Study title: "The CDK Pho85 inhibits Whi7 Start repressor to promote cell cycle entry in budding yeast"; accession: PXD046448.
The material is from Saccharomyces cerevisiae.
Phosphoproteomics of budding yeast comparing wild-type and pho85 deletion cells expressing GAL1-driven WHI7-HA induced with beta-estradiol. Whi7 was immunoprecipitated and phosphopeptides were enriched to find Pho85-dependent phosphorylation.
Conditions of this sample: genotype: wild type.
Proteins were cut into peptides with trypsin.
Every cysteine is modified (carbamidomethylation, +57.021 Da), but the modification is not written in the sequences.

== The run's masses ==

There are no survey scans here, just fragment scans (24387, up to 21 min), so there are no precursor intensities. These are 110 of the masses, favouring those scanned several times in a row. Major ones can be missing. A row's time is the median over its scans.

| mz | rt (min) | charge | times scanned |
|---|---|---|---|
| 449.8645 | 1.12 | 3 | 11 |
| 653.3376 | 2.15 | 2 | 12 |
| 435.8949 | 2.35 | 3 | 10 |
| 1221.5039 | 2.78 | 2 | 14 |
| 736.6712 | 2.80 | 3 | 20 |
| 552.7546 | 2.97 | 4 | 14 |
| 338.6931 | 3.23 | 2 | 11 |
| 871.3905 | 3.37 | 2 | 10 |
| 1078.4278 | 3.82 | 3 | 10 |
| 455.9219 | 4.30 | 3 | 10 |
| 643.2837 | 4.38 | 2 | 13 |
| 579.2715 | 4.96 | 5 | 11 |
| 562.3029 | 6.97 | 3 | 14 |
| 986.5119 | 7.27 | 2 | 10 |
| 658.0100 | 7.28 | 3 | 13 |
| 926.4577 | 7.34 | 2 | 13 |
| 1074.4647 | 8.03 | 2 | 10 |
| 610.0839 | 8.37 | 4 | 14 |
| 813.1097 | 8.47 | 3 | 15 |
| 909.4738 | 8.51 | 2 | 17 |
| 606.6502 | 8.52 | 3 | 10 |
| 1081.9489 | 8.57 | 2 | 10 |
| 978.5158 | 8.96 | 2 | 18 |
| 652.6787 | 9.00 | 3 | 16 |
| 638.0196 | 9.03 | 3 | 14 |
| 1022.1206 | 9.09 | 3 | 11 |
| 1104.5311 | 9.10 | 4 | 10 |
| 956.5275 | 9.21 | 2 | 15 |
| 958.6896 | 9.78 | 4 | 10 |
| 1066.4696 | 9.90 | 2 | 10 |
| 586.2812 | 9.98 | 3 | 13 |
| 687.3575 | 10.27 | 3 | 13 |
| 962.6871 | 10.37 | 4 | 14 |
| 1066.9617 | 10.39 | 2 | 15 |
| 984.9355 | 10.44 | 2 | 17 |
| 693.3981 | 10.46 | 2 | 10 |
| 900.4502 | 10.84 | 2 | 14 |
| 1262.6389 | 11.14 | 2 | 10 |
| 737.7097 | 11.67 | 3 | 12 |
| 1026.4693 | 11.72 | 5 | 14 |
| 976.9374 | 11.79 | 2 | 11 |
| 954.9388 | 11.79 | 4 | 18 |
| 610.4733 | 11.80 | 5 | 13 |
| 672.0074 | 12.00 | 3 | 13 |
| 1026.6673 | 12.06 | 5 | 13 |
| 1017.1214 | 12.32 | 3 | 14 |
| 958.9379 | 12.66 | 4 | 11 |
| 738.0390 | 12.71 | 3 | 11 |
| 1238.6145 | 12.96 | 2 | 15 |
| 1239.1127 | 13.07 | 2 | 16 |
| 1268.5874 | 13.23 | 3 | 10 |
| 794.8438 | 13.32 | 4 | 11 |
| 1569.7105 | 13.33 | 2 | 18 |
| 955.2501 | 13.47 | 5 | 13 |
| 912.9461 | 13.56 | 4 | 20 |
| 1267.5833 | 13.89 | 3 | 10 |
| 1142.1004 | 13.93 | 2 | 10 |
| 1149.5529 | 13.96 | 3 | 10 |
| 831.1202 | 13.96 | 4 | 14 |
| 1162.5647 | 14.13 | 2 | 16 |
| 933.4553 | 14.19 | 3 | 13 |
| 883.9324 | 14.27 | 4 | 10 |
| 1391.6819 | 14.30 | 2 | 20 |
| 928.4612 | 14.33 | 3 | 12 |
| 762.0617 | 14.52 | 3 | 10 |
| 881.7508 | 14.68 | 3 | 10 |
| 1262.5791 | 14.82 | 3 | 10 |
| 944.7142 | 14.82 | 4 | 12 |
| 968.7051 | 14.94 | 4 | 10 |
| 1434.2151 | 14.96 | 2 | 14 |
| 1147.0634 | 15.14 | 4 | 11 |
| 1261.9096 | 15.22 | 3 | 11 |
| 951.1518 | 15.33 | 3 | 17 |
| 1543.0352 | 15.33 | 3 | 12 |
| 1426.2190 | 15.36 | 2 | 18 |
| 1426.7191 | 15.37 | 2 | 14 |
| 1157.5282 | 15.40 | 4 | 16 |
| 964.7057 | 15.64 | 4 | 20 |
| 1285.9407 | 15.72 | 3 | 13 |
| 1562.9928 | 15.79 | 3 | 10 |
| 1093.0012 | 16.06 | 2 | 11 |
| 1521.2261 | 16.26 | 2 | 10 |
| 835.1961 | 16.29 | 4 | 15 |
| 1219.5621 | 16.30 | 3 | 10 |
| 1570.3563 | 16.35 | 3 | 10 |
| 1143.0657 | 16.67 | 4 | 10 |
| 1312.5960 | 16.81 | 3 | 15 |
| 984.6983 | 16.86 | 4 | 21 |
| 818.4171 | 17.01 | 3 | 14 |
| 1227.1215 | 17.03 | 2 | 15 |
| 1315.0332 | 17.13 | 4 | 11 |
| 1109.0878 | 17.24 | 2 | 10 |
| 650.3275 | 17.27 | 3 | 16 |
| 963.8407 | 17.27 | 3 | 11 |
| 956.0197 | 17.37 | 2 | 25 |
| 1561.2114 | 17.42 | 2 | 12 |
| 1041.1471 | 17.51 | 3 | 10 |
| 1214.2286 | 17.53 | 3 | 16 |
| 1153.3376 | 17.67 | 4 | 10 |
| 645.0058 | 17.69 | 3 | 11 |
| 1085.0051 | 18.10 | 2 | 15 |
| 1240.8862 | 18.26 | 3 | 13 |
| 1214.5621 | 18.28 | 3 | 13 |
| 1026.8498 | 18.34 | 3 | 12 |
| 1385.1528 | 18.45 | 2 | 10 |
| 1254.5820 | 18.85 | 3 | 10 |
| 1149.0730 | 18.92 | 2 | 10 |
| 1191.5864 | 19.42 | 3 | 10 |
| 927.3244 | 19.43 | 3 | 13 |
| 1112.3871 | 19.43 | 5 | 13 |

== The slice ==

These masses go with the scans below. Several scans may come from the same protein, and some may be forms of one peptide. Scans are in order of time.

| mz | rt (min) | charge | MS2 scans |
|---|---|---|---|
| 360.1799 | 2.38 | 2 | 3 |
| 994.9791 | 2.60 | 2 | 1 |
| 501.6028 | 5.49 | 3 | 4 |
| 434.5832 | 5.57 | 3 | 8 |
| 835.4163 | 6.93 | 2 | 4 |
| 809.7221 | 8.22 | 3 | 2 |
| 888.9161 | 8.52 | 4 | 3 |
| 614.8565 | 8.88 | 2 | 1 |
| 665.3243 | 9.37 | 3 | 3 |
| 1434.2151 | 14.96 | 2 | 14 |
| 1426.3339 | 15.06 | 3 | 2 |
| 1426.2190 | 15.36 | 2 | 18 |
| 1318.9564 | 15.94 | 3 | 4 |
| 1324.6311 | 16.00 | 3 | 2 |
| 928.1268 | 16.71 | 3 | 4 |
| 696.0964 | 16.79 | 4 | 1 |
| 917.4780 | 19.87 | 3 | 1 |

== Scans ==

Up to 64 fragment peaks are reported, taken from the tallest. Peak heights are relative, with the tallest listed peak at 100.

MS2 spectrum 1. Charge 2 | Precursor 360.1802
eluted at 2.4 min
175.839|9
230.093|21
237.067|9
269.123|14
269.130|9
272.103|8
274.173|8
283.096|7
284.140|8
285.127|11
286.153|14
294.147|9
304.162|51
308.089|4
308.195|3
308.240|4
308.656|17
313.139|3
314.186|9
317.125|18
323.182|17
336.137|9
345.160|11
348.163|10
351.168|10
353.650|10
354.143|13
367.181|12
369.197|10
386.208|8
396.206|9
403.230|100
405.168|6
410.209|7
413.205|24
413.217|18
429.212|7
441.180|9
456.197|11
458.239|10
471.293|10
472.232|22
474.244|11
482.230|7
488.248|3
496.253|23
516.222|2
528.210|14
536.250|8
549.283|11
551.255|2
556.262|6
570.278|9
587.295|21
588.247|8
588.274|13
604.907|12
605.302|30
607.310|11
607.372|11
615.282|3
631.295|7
Assignment: MQGQAGK
Assignment confidence: tentative
Explained peaks: y4 at 403.23, b3 at 317.13, b5 at 516.22, y4-NH3 at 386.21, precursor-H2O 2+ at 351.17

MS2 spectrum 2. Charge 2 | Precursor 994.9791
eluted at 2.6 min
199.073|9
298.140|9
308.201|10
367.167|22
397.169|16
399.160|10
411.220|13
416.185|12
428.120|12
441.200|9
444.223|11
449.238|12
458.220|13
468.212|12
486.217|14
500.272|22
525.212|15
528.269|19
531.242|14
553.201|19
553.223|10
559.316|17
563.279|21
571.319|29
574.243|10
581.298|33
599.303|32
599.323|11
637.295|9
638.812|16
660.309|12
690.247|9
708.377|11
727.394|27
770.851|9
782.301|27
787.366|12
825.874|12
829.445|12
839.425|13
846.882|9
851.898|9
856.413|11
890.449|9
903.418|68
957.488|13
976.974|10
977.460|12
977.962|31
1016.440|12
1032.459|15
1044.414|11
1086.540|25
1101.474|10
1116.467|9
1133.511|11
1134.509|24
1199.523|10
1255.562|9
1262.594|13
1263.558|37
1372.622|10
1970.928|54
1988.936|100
Assignment: APESTLKETEPENNNTSK
Assignment confidence: confident
Explained peaks: y4 at 449.24, y5 at 563.28, y8 at 903.42, y9 at 1032.46, y10 at 1133.51, b3 at 298.14, b5 at 486.22, b6 at 599.30, b7 at 727.39, b9 at 957.49, b10 at 1086.54, b14 2+ at 770.85, y10-NH3 at 1116.47, y12-H2O at 1372.62, b4-H2O at 367.17, b5-H2O at 468.21, b6-H2O at 581.30, b8-NH3 at 839.43, precursor at 1988.94, int(PESTL) at 528.27

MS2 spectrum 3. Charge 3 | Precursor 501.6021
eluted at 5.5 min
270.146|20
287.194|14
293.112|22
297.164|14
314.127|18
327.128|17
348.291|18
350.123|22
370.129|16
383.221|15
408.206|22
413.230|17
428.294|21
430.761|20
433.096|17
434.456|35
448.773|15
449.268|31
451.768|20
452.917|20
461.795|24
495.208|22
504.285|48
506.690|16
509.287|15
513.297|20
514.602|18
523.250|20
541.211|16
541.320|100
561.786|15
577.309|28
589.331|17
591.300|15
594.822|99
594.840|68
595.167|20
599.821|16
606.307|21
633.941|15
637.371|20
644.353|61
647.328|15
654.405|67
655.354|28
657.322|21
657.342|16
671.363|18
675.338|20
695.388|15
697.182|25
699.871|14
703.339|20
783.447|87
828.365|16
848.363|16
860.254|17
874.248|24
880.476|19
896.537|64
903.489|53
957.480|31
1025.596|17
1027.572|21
Assignment: NTVYELELTHRK
Assignment confidence: confident
Explained peaks: y4 at 541.32, y5 at 654.41, y6 at 783.45, y7 at 896.54, y7 2+ at 448.77, y8 2+ at 513.30, y9 2+ at 594.82, y10 2+ at 644.35, y5-NH3 at 637.37, y6-H2O 2+ at 383.22, y8-H2O 2+ at 504.29, b6-NH3 at 703.34

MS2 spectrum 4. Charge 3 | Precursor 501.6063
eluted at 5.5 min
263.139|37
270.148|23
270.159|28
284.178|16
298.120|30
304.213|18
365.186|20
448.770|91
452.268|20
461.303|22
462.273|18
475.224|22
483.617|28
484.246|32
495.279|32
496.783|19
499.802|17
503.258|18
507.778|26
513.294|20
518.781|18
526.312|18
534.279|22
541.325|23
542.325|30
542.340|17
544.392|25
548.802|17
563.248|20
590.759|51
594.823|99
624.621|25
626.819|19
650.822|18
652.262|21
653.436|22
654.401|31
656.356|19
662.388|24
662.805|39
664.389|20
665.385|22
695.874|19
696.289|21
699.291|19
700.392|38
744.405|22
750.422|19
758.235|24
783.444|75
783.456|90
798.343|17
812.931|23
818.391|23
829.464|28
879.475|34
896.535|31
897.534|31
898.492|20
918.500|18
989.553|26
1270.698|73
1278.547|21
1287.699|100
The same precursor as scan 3 and at about the same time. Recurring here: that scan's y4, y5, y6, y7, y7 2+, y8 2+ and y9 2+.
Assignment: NTVYELELTHRK
Assignment confidence: confident
Explained peaks: y4 at 541.33, y5 at 654.40, y6 at 783.44, y7 at 896.54, y7 2+ at 448.77, y8 2+ at 513.29, y9 2+ at 594.82, y10 at 1287.70, y10-NH3 at 1270.70, y7 M+1 at 897.53

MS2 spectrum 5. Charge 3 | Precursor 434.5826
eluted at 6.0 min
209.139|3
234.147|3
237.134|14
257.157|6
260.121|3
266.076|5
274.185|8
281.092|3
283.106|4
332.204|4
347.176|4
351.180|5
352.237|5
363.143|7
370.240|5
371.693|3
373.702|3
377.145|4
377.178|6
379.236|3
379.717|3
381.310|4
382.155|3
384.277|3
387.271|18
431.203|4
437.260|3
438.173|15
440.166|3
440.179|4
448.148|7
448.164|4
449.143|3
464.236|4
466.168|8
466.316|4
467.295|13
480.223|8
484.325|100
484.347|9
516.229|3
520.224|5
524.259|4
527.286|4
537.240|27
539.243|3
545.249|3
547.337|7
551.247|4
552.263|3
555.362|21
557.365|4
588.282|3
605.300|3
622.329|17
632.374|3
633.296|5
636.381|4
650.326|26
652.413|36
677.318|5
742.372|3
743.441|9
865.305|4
Assignment: TTDINSVSPIVR
Assignment confidence: tentative
Explained peaks: y2 at 274.19, y3 at 387.27, y4 at 484.33, y7 2+ at 379.24, b5 at 545.25, y2-NH3 at 257.16, y3-NH3 at 370.24, y4-H2O at 466.32, y4-NH3 at 467.30, y6-H2O at 652.41

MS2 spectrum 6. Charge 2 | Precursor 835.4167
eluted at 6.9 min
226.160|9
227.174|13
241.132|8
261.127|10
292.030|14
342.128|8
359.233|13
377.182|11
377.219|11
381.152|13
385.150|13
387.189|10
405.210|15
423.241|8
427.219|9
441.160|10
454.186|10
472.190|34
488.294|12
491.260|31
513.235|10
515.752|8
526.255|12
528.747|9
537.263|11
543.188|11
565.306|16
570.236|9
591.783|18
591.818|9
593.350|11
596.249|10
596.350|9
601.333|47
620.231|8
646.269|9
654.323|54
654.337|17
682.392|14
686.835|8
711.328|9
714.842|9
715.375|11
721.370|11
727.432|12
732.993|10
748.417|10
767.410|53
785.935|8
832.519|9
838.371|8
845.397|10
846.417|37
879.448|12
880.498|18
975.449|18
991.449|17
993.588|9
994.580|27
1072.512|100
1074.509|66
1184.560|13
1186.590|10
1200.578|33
Assignment: LIDQQPEMNPVETR
Assignment confidence: confident
Explained peaks: y3 at 405.21, y5 at 601.33, y6 at 715.38, y7 at 846.42, y8 at 975.45, y9 at 1072.51, y10 at 1200.58, b2 at 227.17, y10-H2O 2+ at 591.78, int(PVET) at 427.22, int(PEMN) at 472.19

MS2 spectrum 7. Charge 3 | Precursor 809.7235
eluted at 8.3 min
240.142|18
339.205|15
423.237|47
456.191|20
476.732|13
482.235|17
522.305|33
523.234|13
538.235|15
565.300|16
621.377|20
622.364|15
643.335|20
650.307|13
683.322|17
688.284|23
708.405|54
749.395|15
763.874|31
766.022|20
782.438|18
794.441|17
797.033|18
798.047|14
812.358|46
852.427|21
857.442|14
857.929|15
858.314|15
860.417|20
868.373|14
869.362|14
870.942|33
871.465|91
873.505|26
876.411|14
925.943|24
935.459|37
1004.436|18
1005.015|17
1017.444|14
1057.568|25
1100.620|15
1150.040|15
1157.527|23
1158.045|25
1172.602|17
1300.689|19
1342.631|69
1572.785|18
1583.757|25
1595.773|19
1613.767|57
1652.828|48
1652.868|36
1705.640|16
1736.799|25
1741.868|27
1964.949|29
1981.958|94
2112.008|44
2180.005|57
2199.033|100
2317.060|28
Assignment: LDSENESGTGHKDSVYSVVFTR
Assignment confidence: confident
Explained peaks: y3 at 423.24, y4 at 522.31, y5 at 621.38, y6 at 708.41, y7 at 871.47, y9 at 1057.57, y10 at 1172.60, y11 at 1300.69, y15 at 1652.83, y19 at 2112.01, y20 at 2199.03, y21 2+ at 1157.53, b6 at 688.28, y17-H2O 2+ at 925.94, y18-H2O at 1964.95

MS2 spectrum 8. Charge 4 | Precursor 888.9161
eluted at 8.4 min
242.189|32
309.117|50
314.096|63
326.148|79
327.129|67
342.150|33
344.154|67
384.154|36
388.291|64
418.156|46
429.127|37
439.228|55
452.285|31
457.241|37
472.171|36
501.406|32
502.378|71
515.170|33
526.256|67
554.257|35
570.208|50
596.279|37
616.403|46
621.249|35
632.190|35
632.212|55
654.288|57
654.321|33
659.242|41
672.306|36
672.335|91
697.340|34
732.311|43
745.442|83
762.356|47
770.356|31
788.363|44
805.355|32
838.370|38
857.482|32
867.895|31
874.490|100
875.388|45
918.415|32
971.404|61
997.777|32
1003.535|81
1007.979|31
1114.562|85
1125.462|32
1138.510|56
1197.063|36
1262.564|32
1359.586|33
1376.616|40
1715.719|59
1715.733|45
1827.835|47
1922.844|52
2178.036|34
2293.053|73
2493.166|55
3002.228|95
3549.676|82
Assignment: QSQLSQDSDATVDERPYQNEEEEEEDLKLK
Assignment confidence: fairly confident
Explained peaks: y3 at 388.29, y5 at 616.40, y6 at 745.44, y7 at 874.49, y8 at 1003.54, y17 at 2178.04, y18 at 2293.05, y20 at 2493.17, b3 at 344.15, b4 at 457.24, b6 at 672.34, y2-H2O at 242.19, y9-H2O at 1114.56, y18-NH3 2+ at 1138.51, b3-H2O at 326.15, b3-NH3 at 327.13, b4-H2O at 439.23, b5-H2O at 526.26, b6-H2O at 654.32, b9-H2O at 971.40, int(SQDS) at 418.16

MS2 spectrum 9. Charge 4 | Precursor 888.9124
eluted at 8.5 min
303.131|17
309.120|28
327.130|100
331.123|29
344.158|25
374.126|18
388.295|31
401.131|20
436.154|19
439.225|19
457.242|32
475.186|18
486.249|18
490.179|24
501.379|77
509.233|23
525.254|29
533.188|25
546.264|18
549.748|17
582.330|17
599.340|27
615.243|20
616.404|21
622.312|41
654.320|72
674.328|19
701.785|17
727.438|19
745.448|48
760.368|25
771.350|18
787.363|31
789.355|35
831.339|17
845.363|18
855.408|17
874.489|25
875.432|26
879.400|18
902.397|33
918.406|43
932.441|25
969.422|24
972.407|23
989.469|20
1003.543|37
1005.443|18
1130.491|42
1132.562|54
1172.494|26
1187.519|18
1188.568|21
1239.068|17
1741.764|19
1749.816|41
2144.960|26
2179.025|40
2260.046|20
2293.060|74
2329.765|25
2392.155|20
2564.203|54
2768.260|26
The same precursor as scan 8 and at about the same time. Recurring here: that scan's b3, b4, y3, y5, y6, y7, y8 and y18.
Assignment: QSQLSQDSDATVDERPYQNEEEEEEDLKLK
Assignment confidence: fairly confident
Explained peaks: y3 at 388.30, y4 at 501.38, y5 at 616.40, y6 at 745.45, y7 at 874.49, y8 at 1003.54, y9 at 1132.56, y18 at 2293.06, y19 at 2392.16, y21 at 2564.20, y21 3+ at 855.41, b3 at 344.16, b4 at 457.24, b7 at 787.36, b16 2+ at 879.40, y6-H2O at 727.44, y10-H2O 2+ at 622.31, b3-NH3 at 327.13, b4-H2O at 439.23, b6-H2O at 654.32, b9-NH3 at 972.41, b19-H2O at 2144.96

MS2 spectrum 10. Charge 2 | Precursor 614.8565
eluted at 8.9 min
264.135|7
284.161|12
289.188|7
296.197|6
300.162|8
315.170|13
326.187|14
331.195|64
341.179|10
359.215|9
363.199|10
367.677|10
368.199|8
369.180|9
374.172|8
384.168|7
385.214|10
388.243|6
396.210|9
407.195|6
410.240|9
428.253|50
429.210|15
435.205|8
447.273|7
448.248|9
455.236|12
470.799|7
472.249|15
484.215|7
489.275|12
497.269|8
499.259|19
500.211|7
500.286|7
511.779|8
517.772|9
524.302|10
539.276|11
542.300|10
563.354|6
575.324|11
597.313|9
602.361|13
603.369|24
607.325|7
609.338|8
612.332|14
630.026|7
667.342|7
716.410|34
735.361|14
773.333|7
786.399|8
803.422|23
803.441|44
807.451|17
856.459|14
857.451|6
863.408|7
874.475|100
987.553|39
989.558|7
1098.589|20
Assignment: LQIASNLNISR
Assignment confidence: confident
Explained peaks: y4 at 489.28, y5 at 602.36, y6 at 716.41, y7 at 803.44, y8 at 874.48, y9 at 987.55, y4-NH3 at 472.25, y7-NH3 at 786.40, y8-H2O at 856.46, y8-NH3 at 857.45, y10-NH3 at 1098.59, b6-H2O at 609.34, int(LNIS) at 428.25, int(SNLN) at 429.21

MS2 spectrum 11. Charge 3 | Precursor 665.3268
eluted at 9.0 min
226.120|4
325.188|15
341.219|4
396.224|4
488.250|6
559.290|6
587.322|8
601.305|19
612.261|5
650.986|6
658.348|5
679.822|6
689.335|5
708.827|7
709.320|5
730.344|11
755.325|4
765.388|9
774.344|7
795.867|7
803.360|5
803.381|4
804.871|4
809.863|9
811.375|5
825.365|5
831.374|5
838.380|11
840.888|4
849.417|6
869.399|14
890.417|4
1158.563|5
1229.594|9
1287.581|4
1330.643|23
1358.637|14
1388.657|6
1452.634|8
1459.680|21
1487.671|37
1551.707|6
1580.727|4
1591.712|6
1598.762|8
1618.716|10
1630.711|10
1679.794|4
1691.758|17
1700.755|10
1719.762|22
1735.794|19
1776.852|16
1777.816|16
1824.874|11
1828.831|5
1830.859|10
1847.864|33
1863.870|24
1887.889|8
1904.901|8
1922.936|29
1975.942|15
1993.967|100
Assignment: APQVYVLPPPAEEM(+15.99)T(+79.97)KK
Assignment confidence: doubtful
Runners-up: VESSRFSNSRYSSSVSSK (doubtful)
Explained peaks, assuming the first: y10 2+ at 612.26, y13 at 1598.76, y14 2+ at 849.42, y16 at 1922.94, b4 at 396.22, b5 at 559.29, b6 at 658.35, b15 at 1719.76, b16 at 1847.86, y13-H2O at 1580.73, y14-H2O at 1679.79, y14-NH3 2+ at 840.89, y16-H2O at 1904.90, b16-NH3 at 1830.86, precursor at 1993.97

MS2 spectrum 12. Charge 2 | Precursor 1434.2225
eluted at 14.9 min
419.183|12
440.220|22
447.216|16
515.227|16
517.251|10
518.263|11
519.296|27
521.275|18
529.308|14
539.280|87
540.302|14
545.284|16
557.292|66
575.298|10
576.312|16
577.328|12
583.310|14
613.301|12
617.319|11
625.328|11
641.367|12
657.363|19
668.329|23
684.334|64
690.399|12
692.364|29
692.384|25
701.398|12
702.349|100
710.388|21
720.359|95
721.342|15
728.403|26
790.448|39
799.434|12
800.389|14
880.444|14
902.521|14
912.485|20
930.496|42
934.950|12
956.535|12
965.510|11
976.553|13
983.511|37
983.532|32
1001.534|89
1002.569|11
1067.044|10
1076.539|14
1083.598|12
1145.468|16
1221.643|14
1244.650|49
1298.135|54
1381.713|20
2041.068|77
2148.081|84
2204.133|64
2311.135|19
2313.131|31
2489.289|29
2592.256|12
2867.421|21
Assignment: TTAPSVYPLAP(+15.99)VCGDTTGSSVTLGCLVK
Assignment confidence: doubtful
Explained peaks: y4 at 519.30, y5 at 576.31, y7 at 790.45, y9 at 976.55, y12 at 1221.64, y21 at 2148.08, y22 at 2311.14, b6 at 557.29, b7 at 720.36, b9 at 930.50, b10 at 1001.53, b5-H2O at 440.22, b6-H2O at 539.28, b7-H2O at 702.35, b9-H2O at 912.49, b10-H2O at 983.51, a7 at 692.36, precursor at 2867.42, int(PSVYPL) at 657.36

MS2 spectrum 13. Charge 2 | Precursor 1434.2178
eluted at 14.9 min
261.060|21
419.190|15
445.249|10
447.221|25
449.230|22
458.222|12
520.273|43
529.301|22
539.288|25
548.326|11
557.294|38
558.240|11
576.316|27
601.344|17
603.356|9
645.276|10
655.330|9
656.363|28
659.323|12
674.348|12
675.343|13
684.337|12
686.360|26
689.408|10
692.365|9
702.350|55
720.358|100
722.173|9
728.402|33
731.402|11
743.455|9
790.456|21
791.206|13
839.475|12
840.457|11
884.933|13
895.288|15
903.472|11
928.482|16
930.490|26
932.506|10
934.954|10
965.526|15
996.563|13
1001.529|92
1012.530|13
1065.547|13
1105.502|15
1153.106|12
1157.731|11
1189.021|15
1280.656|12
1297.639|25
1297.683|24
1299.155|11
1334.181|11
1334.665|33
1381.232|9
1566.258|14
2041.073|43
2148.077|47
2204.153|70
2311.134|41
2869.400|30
Assignment: TTAPSVYPLAP(+15.99)VCGDTTGSSVTLGCLVK
Assignment confidence: doubtful
Explained peaks: y5 at 576.32, y6 at 689.41, y7 at 790.46, y21 at 2148.08, y22 at 2311.13, y25 2+ at 1297.64, b5 at 458.22, b6 at 557.29, b7 at 720.36, b9 at 930.49, b10 at 1001.53, y21-H2O 2+ at 1065.55, b6-H2O at 539.29, b7-H2O at 702.35, a6 at 529.30, a7 at 692.37, int(YPLA) at 445.25

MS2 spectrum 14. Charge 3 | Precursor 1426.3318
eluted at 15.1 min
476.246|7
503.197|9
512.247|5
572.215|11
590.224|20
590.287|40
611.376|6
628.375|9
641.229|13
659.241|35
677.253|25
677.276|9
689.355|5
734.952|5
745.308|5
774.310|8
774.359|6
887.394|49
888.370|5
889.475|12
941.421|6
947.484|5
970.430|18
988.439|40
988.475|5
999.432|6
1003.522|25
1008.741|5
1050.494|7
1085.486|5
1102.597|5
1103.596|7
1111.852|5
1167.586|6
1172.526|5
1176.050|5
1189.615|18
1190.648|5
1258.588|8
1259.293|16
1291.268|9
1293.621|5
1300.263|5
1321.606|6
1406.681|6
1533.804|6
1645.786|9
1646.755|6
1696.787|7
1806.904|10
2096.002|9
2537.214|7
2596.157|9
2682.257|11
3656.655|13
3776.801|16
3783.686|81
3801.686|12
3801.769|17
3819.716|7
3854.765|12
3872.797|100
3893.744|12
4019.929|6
Assignment: NMEQSSPITPSMYQFGQQQSNSICGSTVSVNSLVNTNNK
Assignment confidence: confident
Explained peaks: y4 at 476.25, y5 at 590.29, y6 at 689.36, y8 at 889.48, y9 at 1003.52, y10 at 1102.60, y11 at 1189.62, y15 at 1533.80, y17 at 1806.90, y18 2+ at 947.48, y22 2+ at 1176.05, b4 at 503.20, b5 at 590.22, b6 at 677.25, b7 at 774.31, b8 at 887.39, b9 at 988.44, b10 at 1085.49, b11 at 1172.53, b35 at 3801.69, b5-H2O at 572.22, b6-H2O at 659.24, b9-H2O at 970.43, b35-H2O at 3783.69

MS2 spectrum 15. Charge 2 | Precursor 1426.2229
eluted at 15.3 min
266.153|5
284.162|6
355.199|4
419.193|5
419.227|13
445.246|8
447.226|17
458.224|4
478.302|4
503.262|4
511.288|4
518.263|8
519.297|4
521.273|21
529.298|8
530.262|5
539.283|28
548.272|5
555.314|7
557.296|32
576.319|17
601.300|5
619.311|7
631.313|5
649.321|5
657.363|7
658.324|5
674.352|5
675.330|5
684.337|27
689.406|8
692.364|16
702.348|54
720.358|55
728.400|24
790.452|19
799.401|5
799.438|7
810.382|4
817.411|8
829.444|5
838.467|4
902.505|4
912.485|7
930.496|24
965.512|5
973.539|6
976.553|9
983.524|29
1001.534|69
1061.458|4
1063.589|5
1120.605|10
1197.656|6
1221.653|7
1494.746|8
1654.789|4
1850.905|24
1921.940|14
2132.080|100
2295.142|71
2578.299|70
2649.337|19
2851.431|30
Assignment: TTAPSVYPLAPVCGDTTGSSVTLGCLVK
Assignment confidence: confident
Explained peaks: y4 at 519.30, y5 at 576.32, y6 at 689.41, y7 at 790.45, y9 at 976.55, y10 at 1063.59, y11 at 1120.61, y12 at 1221.65, y15 at 1494.75, y16 at 1654.79, y18 at 1850.91, y19 at 1921.94, y21 at 2132.08, y22 at 2295.14, y25 at 2578.30, y26 at 2649.34, b5 at 458.22, b6 at 557.30, b7 at 720.36, b8 at 817.41, b9 at 930.50, b10 at 1001.53, b12 at 1197.66, b6-H2O at 539.28, b7-H2O at 702.35, b8-H2O at 799.40, b9-H2O at 912.49, b10-H2O at 983.52, a6 at 529.30, a7 at 692.36, a9 at 902.51, a10 at 973.54, precursor at 2851.43, int(PSV-H2O) at 266.15, int(PSV) at 284.16, int(APSV) at 355.20, int(YPLA) at 445.25, int(PSVY) at 447.23, int(PLAPV) at 478.30, int(PSVYPL) at 657.36

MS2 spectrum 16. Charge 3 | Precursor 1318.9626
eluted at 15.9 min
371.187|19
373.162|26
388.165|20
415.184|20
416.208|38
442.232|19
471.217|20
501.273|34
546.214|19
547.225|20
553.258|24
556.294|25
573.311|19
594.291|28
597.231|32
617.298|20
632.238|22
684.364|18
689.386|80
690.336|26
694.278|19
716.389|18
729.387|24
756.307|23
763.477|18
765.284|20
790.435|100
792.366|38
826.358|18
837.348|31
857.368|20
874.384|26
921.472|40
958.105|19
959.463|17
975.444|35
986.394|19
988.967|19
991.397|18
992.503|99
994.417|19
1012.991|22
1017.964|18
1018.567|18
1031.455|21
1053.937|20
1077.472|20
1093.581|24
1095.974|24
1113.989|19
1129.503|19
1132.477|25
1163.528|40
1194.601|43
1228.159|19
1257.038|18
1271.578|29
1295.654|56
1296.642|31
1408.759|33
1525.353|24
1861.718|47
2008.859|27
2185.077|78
Assignment: NSITENNTTTSTDNNTMTTTTTTTITTTAMTSAAELAK
Assignment confidence: fairly confident
Explained peaks: y7 at 689.39, y8 at 790.44, y9 at 921.47, y10 at 992.50, y12 at 1194.60, y13 at 1295.65, y14 at 1408.76, b4 at 416.21, b8 at 874.38, b9 at 975.44, b11 at 1163.53, b7-NH3 at 756.31, b8-NH3 at 857.37

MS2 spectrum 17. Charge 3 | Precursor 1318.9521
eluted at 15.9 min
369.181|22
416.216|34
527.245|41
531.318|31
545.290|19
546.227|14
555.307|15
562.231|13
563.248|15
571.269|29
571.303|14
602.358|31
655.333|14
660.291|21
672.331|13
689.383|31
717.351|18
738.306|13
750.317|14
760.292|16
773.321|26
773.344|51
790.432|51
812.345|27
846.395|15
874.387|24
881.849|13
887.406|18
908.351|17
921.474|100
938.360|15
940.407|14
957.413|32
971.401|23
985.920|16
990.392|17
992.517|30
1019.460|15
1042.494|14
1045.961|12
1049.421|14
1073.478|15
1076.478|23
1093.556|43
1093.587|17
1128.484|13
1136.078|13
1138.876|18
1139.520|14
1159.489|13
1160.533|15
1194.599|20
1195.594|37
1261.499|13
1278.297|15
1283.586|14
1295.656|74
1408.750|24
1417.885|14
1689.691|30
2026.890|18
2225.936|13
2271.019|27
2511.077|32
Same precursor as scan 16 and at about the same time. Shared peaks include scan 16's b8, y7, y8, y9, y10, y12, y13 and y14.
Assignment: NSITENNTTTSTDNNTMTTTTTTTITTTAMTSAAELAK
Assignment confidence: fairly confident
Explained peaks: y5 at 531.32, y6 at 602.36, y7 at 689.38, y8 at 790.43, y9 at 921.47, y10 at 992.52, y11 at 1093.56, y12 at 1194.60, y13 at 1295.66, y14 at 1408.75, b4 at 416.22, b7 at 773.34, b8 at 874.39, b10 at 1076.48, b5-H2O at 527.25, b9-H2O at 957.41, b21-H2O at 2225.94, a8 at 846.40

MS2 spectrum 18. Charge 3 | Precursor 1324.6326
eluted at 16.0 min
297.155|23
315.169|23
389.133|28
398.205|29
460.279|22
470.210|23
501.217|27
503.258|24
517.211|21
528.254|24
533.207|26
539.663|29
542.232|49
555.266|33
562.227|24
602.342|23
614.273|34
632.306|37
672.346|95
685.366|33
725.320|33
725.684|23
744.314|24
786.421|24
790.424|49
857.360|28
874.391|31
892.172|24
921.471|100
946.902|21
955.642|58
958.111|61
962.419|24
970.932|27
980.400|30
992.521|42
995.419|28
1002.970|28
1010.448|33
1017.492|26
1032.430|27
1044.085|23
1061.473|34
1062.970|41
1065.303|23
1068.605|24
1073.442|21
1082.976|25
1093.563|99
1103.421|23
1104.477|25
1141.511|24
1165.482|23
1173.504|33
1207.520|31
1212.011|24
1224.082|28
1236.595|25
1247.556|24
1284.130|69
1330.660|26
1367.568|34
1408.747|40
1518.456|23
Assignment: NSITENNTTTSTDNNTM(+15.99)TTTTTTTITTTAMTSAAELAK via the M+1 peak
Assignment confidence: tentative
Runners-up: NSITENNTTTSTDNN(+0.98)TM(+15.99)TTTTTTTITTTAMTSAAELAK (doubtful); NSITENNTTTSTDN(+0.98)NTM(+15.99)TTTTTTTITTTAMTSAAELAK (doubtful)
Explained peaks, assuming the first: y4 at 460.28, y6 at 602.34, y8 at 790.42, y9 at 921.47, y10 at 992.52, y11 at 1093.56, y14 at 1408.75, b3 at 315.17, b8 at 874.39, y7-NH3 at 672.35, b3-H2O at 297.16, b4-H2O at 398.21, b8-NH3 at 857.36, b12-NH3 at 1247.56

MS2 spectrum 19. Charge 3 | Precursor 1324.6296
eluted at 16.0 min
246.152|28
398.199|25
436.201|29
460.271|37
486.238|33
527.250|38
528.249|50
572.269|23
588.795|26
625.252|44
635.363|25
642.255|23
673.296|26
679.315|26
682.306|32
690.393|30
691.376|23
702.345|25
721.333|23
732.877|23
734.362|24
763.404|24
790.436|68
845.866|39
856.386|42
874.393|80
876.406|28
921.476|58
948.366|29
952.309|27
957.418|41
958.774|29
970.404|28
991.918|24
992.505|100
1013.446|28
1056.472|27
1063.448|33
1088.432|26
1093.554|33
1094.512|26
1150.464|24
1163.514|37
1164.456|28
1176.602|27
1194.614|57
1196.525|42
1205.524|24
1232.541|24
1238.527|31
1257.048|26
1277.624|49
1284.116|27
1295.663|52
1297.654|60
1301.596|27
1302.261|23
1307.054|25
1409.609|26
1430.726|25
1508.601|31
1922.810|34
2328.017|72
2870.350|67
Assignment: NSITENNTTTSTDNNTM(+15.99)TTTTTTTITTTAMTSAAELAK via the M+1 peak
Assignment confidence: tentative
Runners-up: NSITENNTTTSTDNN(+0.98)TM(+15.99)TTTTTTTITTTAMTSAAELAK (doubtful); NSITENNTTTSTDN(+0.98)NTM(+15.99)TTTTTTTITTTAMTSAAELAK (doubtful)
Explained peaks, assuming the first: y4 at 460.27, y8 at 790.44, y9 at 921.48, y10 at 992.51, y11 at 1093.55, y12 at 1194.61, y13 at 1295.66, b8 at 874.39, b11 at 1163.51, y12-H2O at 1176.60, y12-H2O 2+ at 588.80, y13-H2O at 1277.62, b4-H2O at 398.20, b5-H2O at 527.25, b8-H2O at 856.39, b9-H2O at 957.42, b5-H2O M+1 at 528.25

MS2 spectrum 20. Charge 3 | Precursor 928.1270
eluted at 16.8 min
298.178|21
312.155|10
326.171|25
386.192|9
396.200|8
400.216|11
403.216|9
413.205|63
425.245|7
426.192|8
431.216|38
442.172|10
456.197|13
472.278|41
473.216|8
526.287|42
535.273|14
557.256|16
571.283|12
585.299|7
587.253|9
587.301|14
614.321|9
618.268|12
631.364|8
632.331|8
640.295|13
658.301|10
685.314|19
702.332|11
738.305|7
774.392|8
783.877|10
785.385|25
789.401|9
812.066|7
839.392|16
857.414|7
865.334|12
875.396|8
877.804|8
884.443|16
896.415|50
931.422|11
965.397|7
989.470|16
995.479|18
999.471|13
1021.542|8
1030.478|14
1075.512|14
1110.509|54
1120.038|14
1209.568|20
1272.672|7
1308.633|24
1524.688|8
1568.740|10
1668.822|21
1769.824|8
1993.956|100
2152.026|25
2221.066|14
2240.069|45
Assignment: TWQRINTTIDTTSENELNNGLSFK
Assignment confidence: doubtful
Runners-up: DKASLNDDSLHDLAALLNEDSGIAQR via the M+1 peak (doubtful)
Explained peaks, assuming the first: y9 at 1021.54, b6 2+ at 400.22

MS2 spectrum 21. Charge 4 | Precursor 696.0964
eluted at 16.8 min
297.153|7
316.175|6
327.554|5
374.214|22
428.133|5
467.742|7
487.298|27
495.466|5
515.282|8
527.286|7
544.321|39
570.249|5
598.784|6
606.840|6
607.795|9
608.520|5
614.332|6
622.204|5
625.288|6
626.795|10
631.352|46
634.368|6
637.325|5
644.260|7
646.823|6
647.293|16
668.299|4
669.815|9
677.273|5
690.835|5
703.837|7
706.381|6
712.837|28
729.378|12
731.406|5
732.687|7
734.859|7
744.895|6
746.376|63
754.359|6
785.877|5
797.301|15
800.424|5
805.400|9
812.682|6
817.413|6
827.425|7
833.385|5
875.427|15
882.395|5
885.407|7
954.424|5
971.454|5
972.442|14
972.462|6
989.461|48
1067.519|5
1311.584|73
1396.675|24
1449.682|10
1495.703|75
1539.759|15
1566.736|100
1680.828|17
Assignment: DKASLNDDSLHDLAALLNEDSGIAQR
Assignment confidence: confident
Explained peaks: y3 at 374.21, y4 at 487.30, y5 at 544.32, y6 at 631.35, y6 2+ at 316.18, y7 at 746.38, y8 at 875.43, y9 at 989.46, b5 at 515.28, b11 2+ at 598.78, b12 at 1311.58, b13 2+ at 712.84, b14 at 1495.70, b15 at 1566.74, y5-NH3 at 527.29, y6-NH3 at 614.33, y9-H2O at 971.45, y9-NH3 at 972.44, b3-H2O at 297.15, b12-H2O 2+ at 647.29, b13-H2O 2+ at 703.84, y9-H2O M+1 at 972.46

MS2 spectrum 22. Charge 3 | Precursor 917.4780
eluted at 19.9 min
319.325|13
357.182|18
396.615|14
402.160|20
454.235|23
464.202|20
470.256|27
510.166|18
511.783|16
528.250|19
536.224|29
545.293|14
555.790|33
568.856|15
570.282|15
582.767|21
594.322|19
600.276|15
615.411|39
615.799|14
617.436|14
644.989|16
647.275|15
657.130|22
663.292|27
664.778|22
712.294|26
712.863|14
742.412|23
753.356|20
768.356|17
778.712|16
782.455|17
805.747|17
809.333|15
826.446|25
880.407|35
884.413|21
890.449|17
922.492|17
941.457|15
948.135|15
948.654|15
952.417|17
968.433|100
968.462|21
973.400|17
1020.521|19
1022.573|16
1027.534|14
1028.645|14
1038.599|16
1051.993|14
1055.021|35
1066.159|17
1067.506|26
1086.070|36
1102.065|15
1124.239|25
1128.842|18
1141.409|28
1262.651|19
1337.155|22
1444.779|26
Assignment: LNELLDAIRQEFLQVSQEANTYR
Assignment confidence: fairly confident
Explained peaks: y6 at 753.36, y8 at 968.43, y9 at 1067.51, b3 at 357.18, b4 at 470.26, b9 at 1038.60

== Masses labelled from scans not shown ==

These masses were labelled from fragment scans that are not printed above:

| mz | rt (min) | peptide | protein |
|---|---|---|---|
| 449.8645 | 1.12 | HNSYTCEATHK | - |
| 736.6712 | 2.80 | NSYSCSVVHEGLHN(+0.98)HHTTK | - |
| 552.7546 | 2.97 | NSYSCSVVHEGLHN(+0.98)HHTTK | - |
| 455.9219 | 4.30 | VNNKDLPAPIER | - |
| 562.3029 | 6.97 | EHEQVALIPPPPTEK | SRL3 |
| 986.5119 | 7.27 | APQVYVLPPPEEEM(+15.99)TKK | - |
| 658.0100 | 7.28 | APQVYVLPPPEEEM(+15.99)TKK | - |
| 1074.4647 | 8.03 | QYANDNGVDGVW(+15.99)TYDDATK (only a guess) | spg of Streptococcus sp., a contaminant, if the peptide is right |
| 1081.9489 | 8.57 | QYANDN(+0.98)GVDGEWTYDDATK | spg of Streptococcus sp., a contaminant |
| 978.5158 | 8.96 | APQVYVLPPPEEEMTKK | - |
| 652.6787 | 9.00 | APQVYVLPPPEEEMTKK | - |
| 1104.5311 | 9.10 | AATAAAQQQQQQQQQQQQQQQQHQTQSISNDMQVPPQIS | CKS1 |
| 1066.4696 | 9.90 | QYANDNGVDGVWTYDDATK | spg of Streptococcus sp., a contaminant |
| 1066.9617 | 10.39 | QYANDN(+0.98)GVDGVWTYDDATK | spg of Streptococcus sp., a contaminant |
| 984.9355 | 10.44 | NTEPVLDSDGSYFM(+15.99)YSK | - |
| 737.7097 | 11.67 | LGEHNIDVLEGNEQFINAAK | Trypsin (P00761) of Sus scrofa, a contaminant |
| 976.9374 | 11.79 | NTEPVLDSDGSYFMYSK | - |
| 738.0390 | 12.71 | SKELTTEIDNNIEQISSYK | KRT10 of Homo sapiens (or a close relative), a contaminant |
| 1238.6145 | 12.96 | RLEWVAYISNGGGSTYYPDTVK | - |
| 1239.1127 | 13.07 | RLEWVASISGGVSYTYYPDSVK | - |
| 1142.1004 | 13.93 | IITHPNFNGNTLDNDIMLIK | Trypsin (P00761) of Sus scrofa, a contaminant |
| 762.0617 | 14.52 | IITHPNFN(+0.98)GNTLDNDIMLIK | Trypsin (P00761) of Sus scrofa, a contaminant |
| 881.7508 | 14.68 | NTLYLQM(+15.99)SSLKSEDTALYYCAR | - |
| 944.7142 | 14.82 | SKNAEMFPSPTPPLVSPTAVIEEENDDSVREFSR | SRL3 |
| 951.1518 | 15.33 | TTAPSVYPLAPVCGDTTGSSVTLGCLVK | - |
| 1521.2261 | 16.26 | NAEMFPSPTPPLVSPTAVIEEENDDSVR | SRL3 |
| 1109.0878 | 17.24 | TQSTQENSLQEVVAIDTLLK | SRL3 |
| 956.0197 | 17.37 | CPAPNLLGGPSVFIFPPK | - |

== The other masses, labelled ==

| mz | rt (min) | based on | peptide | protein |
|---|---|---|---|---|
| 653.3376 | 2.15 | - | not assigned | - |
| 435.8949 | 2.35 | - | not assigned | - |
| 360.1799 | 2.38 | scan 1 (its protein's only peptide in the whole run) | MQGQAGK (uncertain) | YJR128W, if the peptide is right (rests on one peptide) |
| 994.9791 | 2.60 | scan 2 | APESTLKETEPENNNTSK | TUP1 |
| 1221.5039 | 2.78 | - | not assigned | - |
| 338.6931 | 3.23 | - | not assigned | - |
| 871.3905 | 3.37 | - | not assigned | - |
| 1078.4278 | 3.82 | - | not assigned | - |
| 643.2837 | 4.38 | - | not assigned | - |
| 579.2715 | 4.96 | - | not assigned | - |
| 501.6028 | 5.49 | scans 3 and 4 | NTVYELELTHRK | TUP1 |
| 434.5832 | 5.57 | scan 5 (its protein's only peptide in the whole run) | TTDINSVSPIVR (uncertain) | RIS1, if the peptide is right (rests on one peptide) |
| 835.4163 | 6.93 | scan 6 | LIDQQPEMNPVETR | CLN2 |
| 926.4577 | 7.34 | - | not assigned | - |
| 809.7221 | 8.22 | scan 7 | LDSENESGTGHKDSVYSVVFTR | TUP1 |
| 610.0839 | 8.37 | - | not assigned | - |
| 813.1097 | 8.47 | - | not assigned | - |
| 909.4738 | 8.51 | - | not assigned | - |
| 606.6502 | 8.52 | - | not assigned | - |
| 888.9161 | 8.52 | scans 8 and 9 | QSQLSQDSDATVDERPYQNEEEEEEDLKLK | CLN2 |
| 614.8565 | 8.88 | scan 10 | LQIASNLNISR | CLN2 |
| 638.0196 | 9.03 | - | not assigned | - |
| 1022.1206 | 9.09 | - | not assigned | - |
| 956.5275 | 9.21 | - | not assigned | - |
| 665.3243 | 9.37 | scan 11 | APQVYVLPPPAEEM(+15.99)T(+79.97)KK (only a guess) | - |
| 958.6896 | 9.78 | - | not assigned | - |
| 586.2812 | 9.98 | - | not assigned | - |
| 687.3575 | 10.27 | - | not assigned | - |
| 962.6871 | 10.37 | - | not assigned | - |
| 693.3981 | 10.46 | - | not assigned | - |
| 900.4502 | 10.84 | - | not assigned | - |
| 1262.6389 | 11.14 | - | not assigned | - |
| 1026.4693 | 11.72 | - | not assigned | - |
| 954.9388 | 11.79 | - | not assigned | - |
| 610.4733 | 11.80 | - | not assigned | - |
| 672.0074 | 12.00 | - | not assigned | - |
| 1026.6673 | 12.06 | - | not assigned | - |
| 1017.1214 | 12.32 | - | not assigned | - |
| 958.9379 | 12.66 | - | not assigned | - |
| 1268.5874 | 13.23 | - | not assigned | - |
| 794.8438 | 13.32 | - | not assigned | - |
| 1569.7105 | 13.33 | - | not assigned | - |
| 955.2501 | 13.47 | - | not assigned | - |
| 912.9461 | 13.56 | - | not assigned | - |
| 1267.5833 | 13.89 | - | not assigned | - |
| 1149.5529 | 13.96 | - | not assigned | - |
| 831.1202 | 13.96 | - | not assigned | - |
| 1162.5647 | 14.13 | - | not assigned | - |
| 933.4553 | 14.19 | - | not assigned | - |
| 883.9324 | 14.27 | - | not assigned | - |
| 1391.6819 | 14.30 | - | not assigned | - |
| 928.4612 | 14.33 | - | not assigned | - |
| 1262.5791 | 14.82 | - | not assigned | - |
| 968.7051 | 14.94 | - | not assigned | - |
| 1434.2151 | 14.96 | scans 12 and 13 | TTAPSVYPLAP(+15.99)VCGDTTGSSVTLGCLVK (only a guess) | - |
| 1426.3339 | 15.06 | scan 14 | NMEQSSPITPSMYQFGQQQSNSICGSTVSVNSLVNTNNK | CLN2 |
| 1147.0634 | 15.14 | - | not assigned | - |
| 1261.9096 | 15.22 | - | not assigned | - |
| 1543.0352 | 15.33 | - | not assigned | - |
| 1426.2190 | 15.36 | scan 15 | TTAPSVYPLAPVCGDTTGSSVTLGCLVK | - |
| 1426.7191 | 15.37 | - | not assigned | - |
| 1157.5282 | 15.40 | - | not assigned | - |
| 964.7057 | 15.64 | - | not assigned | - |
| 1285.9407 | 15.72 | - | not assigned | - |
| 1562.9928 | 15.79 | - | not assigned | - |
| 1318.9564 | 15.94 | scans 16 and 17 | NSITENNTTTSTDNNTMTTTTTTTITTTAMTSAAELAK | TUP1 |
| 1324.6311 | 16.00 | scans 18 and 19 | NSITENNTTTSTDNNTM(+15.99)TTTTTTTITTTAMTSAAELAK via the M+1 peak (only a guess) | TUP1, if the peptide is right |
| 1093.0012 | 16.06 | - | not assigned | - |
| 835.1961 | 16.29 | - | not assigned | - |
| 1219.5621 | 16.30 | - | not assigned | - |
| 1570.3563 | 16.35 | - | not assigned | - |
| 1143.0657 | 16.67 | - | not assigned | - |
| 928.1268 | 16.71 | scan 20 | TWQRINTTIDTTSENELNNGLSFK (only a guess) | - |
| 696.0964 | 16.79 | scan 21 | DKASLNDDSLHDLAALLNEDSGIAQR | NOP56 |
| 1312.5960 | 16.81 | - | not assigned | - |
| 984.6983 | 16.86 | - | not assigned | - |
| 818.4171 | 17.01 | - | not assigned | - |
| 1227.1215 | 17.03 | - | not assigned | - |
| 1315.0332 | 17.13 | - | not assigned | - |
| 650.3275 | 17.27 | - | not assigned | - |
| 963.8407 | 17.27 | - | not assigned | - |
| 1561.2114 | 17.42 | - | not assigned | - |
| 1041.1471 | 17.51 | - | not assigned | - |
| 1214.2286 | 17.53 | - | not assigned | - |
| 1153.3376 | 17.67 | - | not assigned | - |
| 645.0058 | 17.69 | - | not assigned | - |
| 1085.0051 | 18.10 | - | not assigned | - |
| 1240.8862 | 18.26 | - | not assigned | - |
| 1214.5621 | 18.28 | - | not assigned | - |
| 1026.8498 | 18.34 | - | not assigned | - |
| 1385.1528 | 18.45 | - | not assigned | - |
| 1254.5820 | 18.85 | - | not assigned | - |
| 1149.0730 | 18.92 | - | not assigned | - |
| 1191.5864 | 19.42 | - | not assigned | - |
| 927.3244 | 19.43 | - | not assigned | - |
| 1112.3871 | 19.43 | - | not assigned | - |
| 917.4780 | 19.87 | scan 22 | LNELLDAIRQEFLQVSQEANTYR | TUP1 |

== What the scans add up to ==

- Scans 2, 3, 4, 7, 16, 17 and 22: 5 peptides of General transcriptional corepressor TUP1 (TUP1, P16649). These scans cover residues 12-34, 57-68, 230-247, 392-429 and 565-586 of its 713 residues. Scans 18 and 19 may belong here too.
- Scans 6, 8, 9, 10 and 14: 4 peptides of G1/S-specific cyclin CLN2 (CLN2, P20438). These scans cover residues 61-74, 232-261, 365-375 and 422-460 of its 545 residues.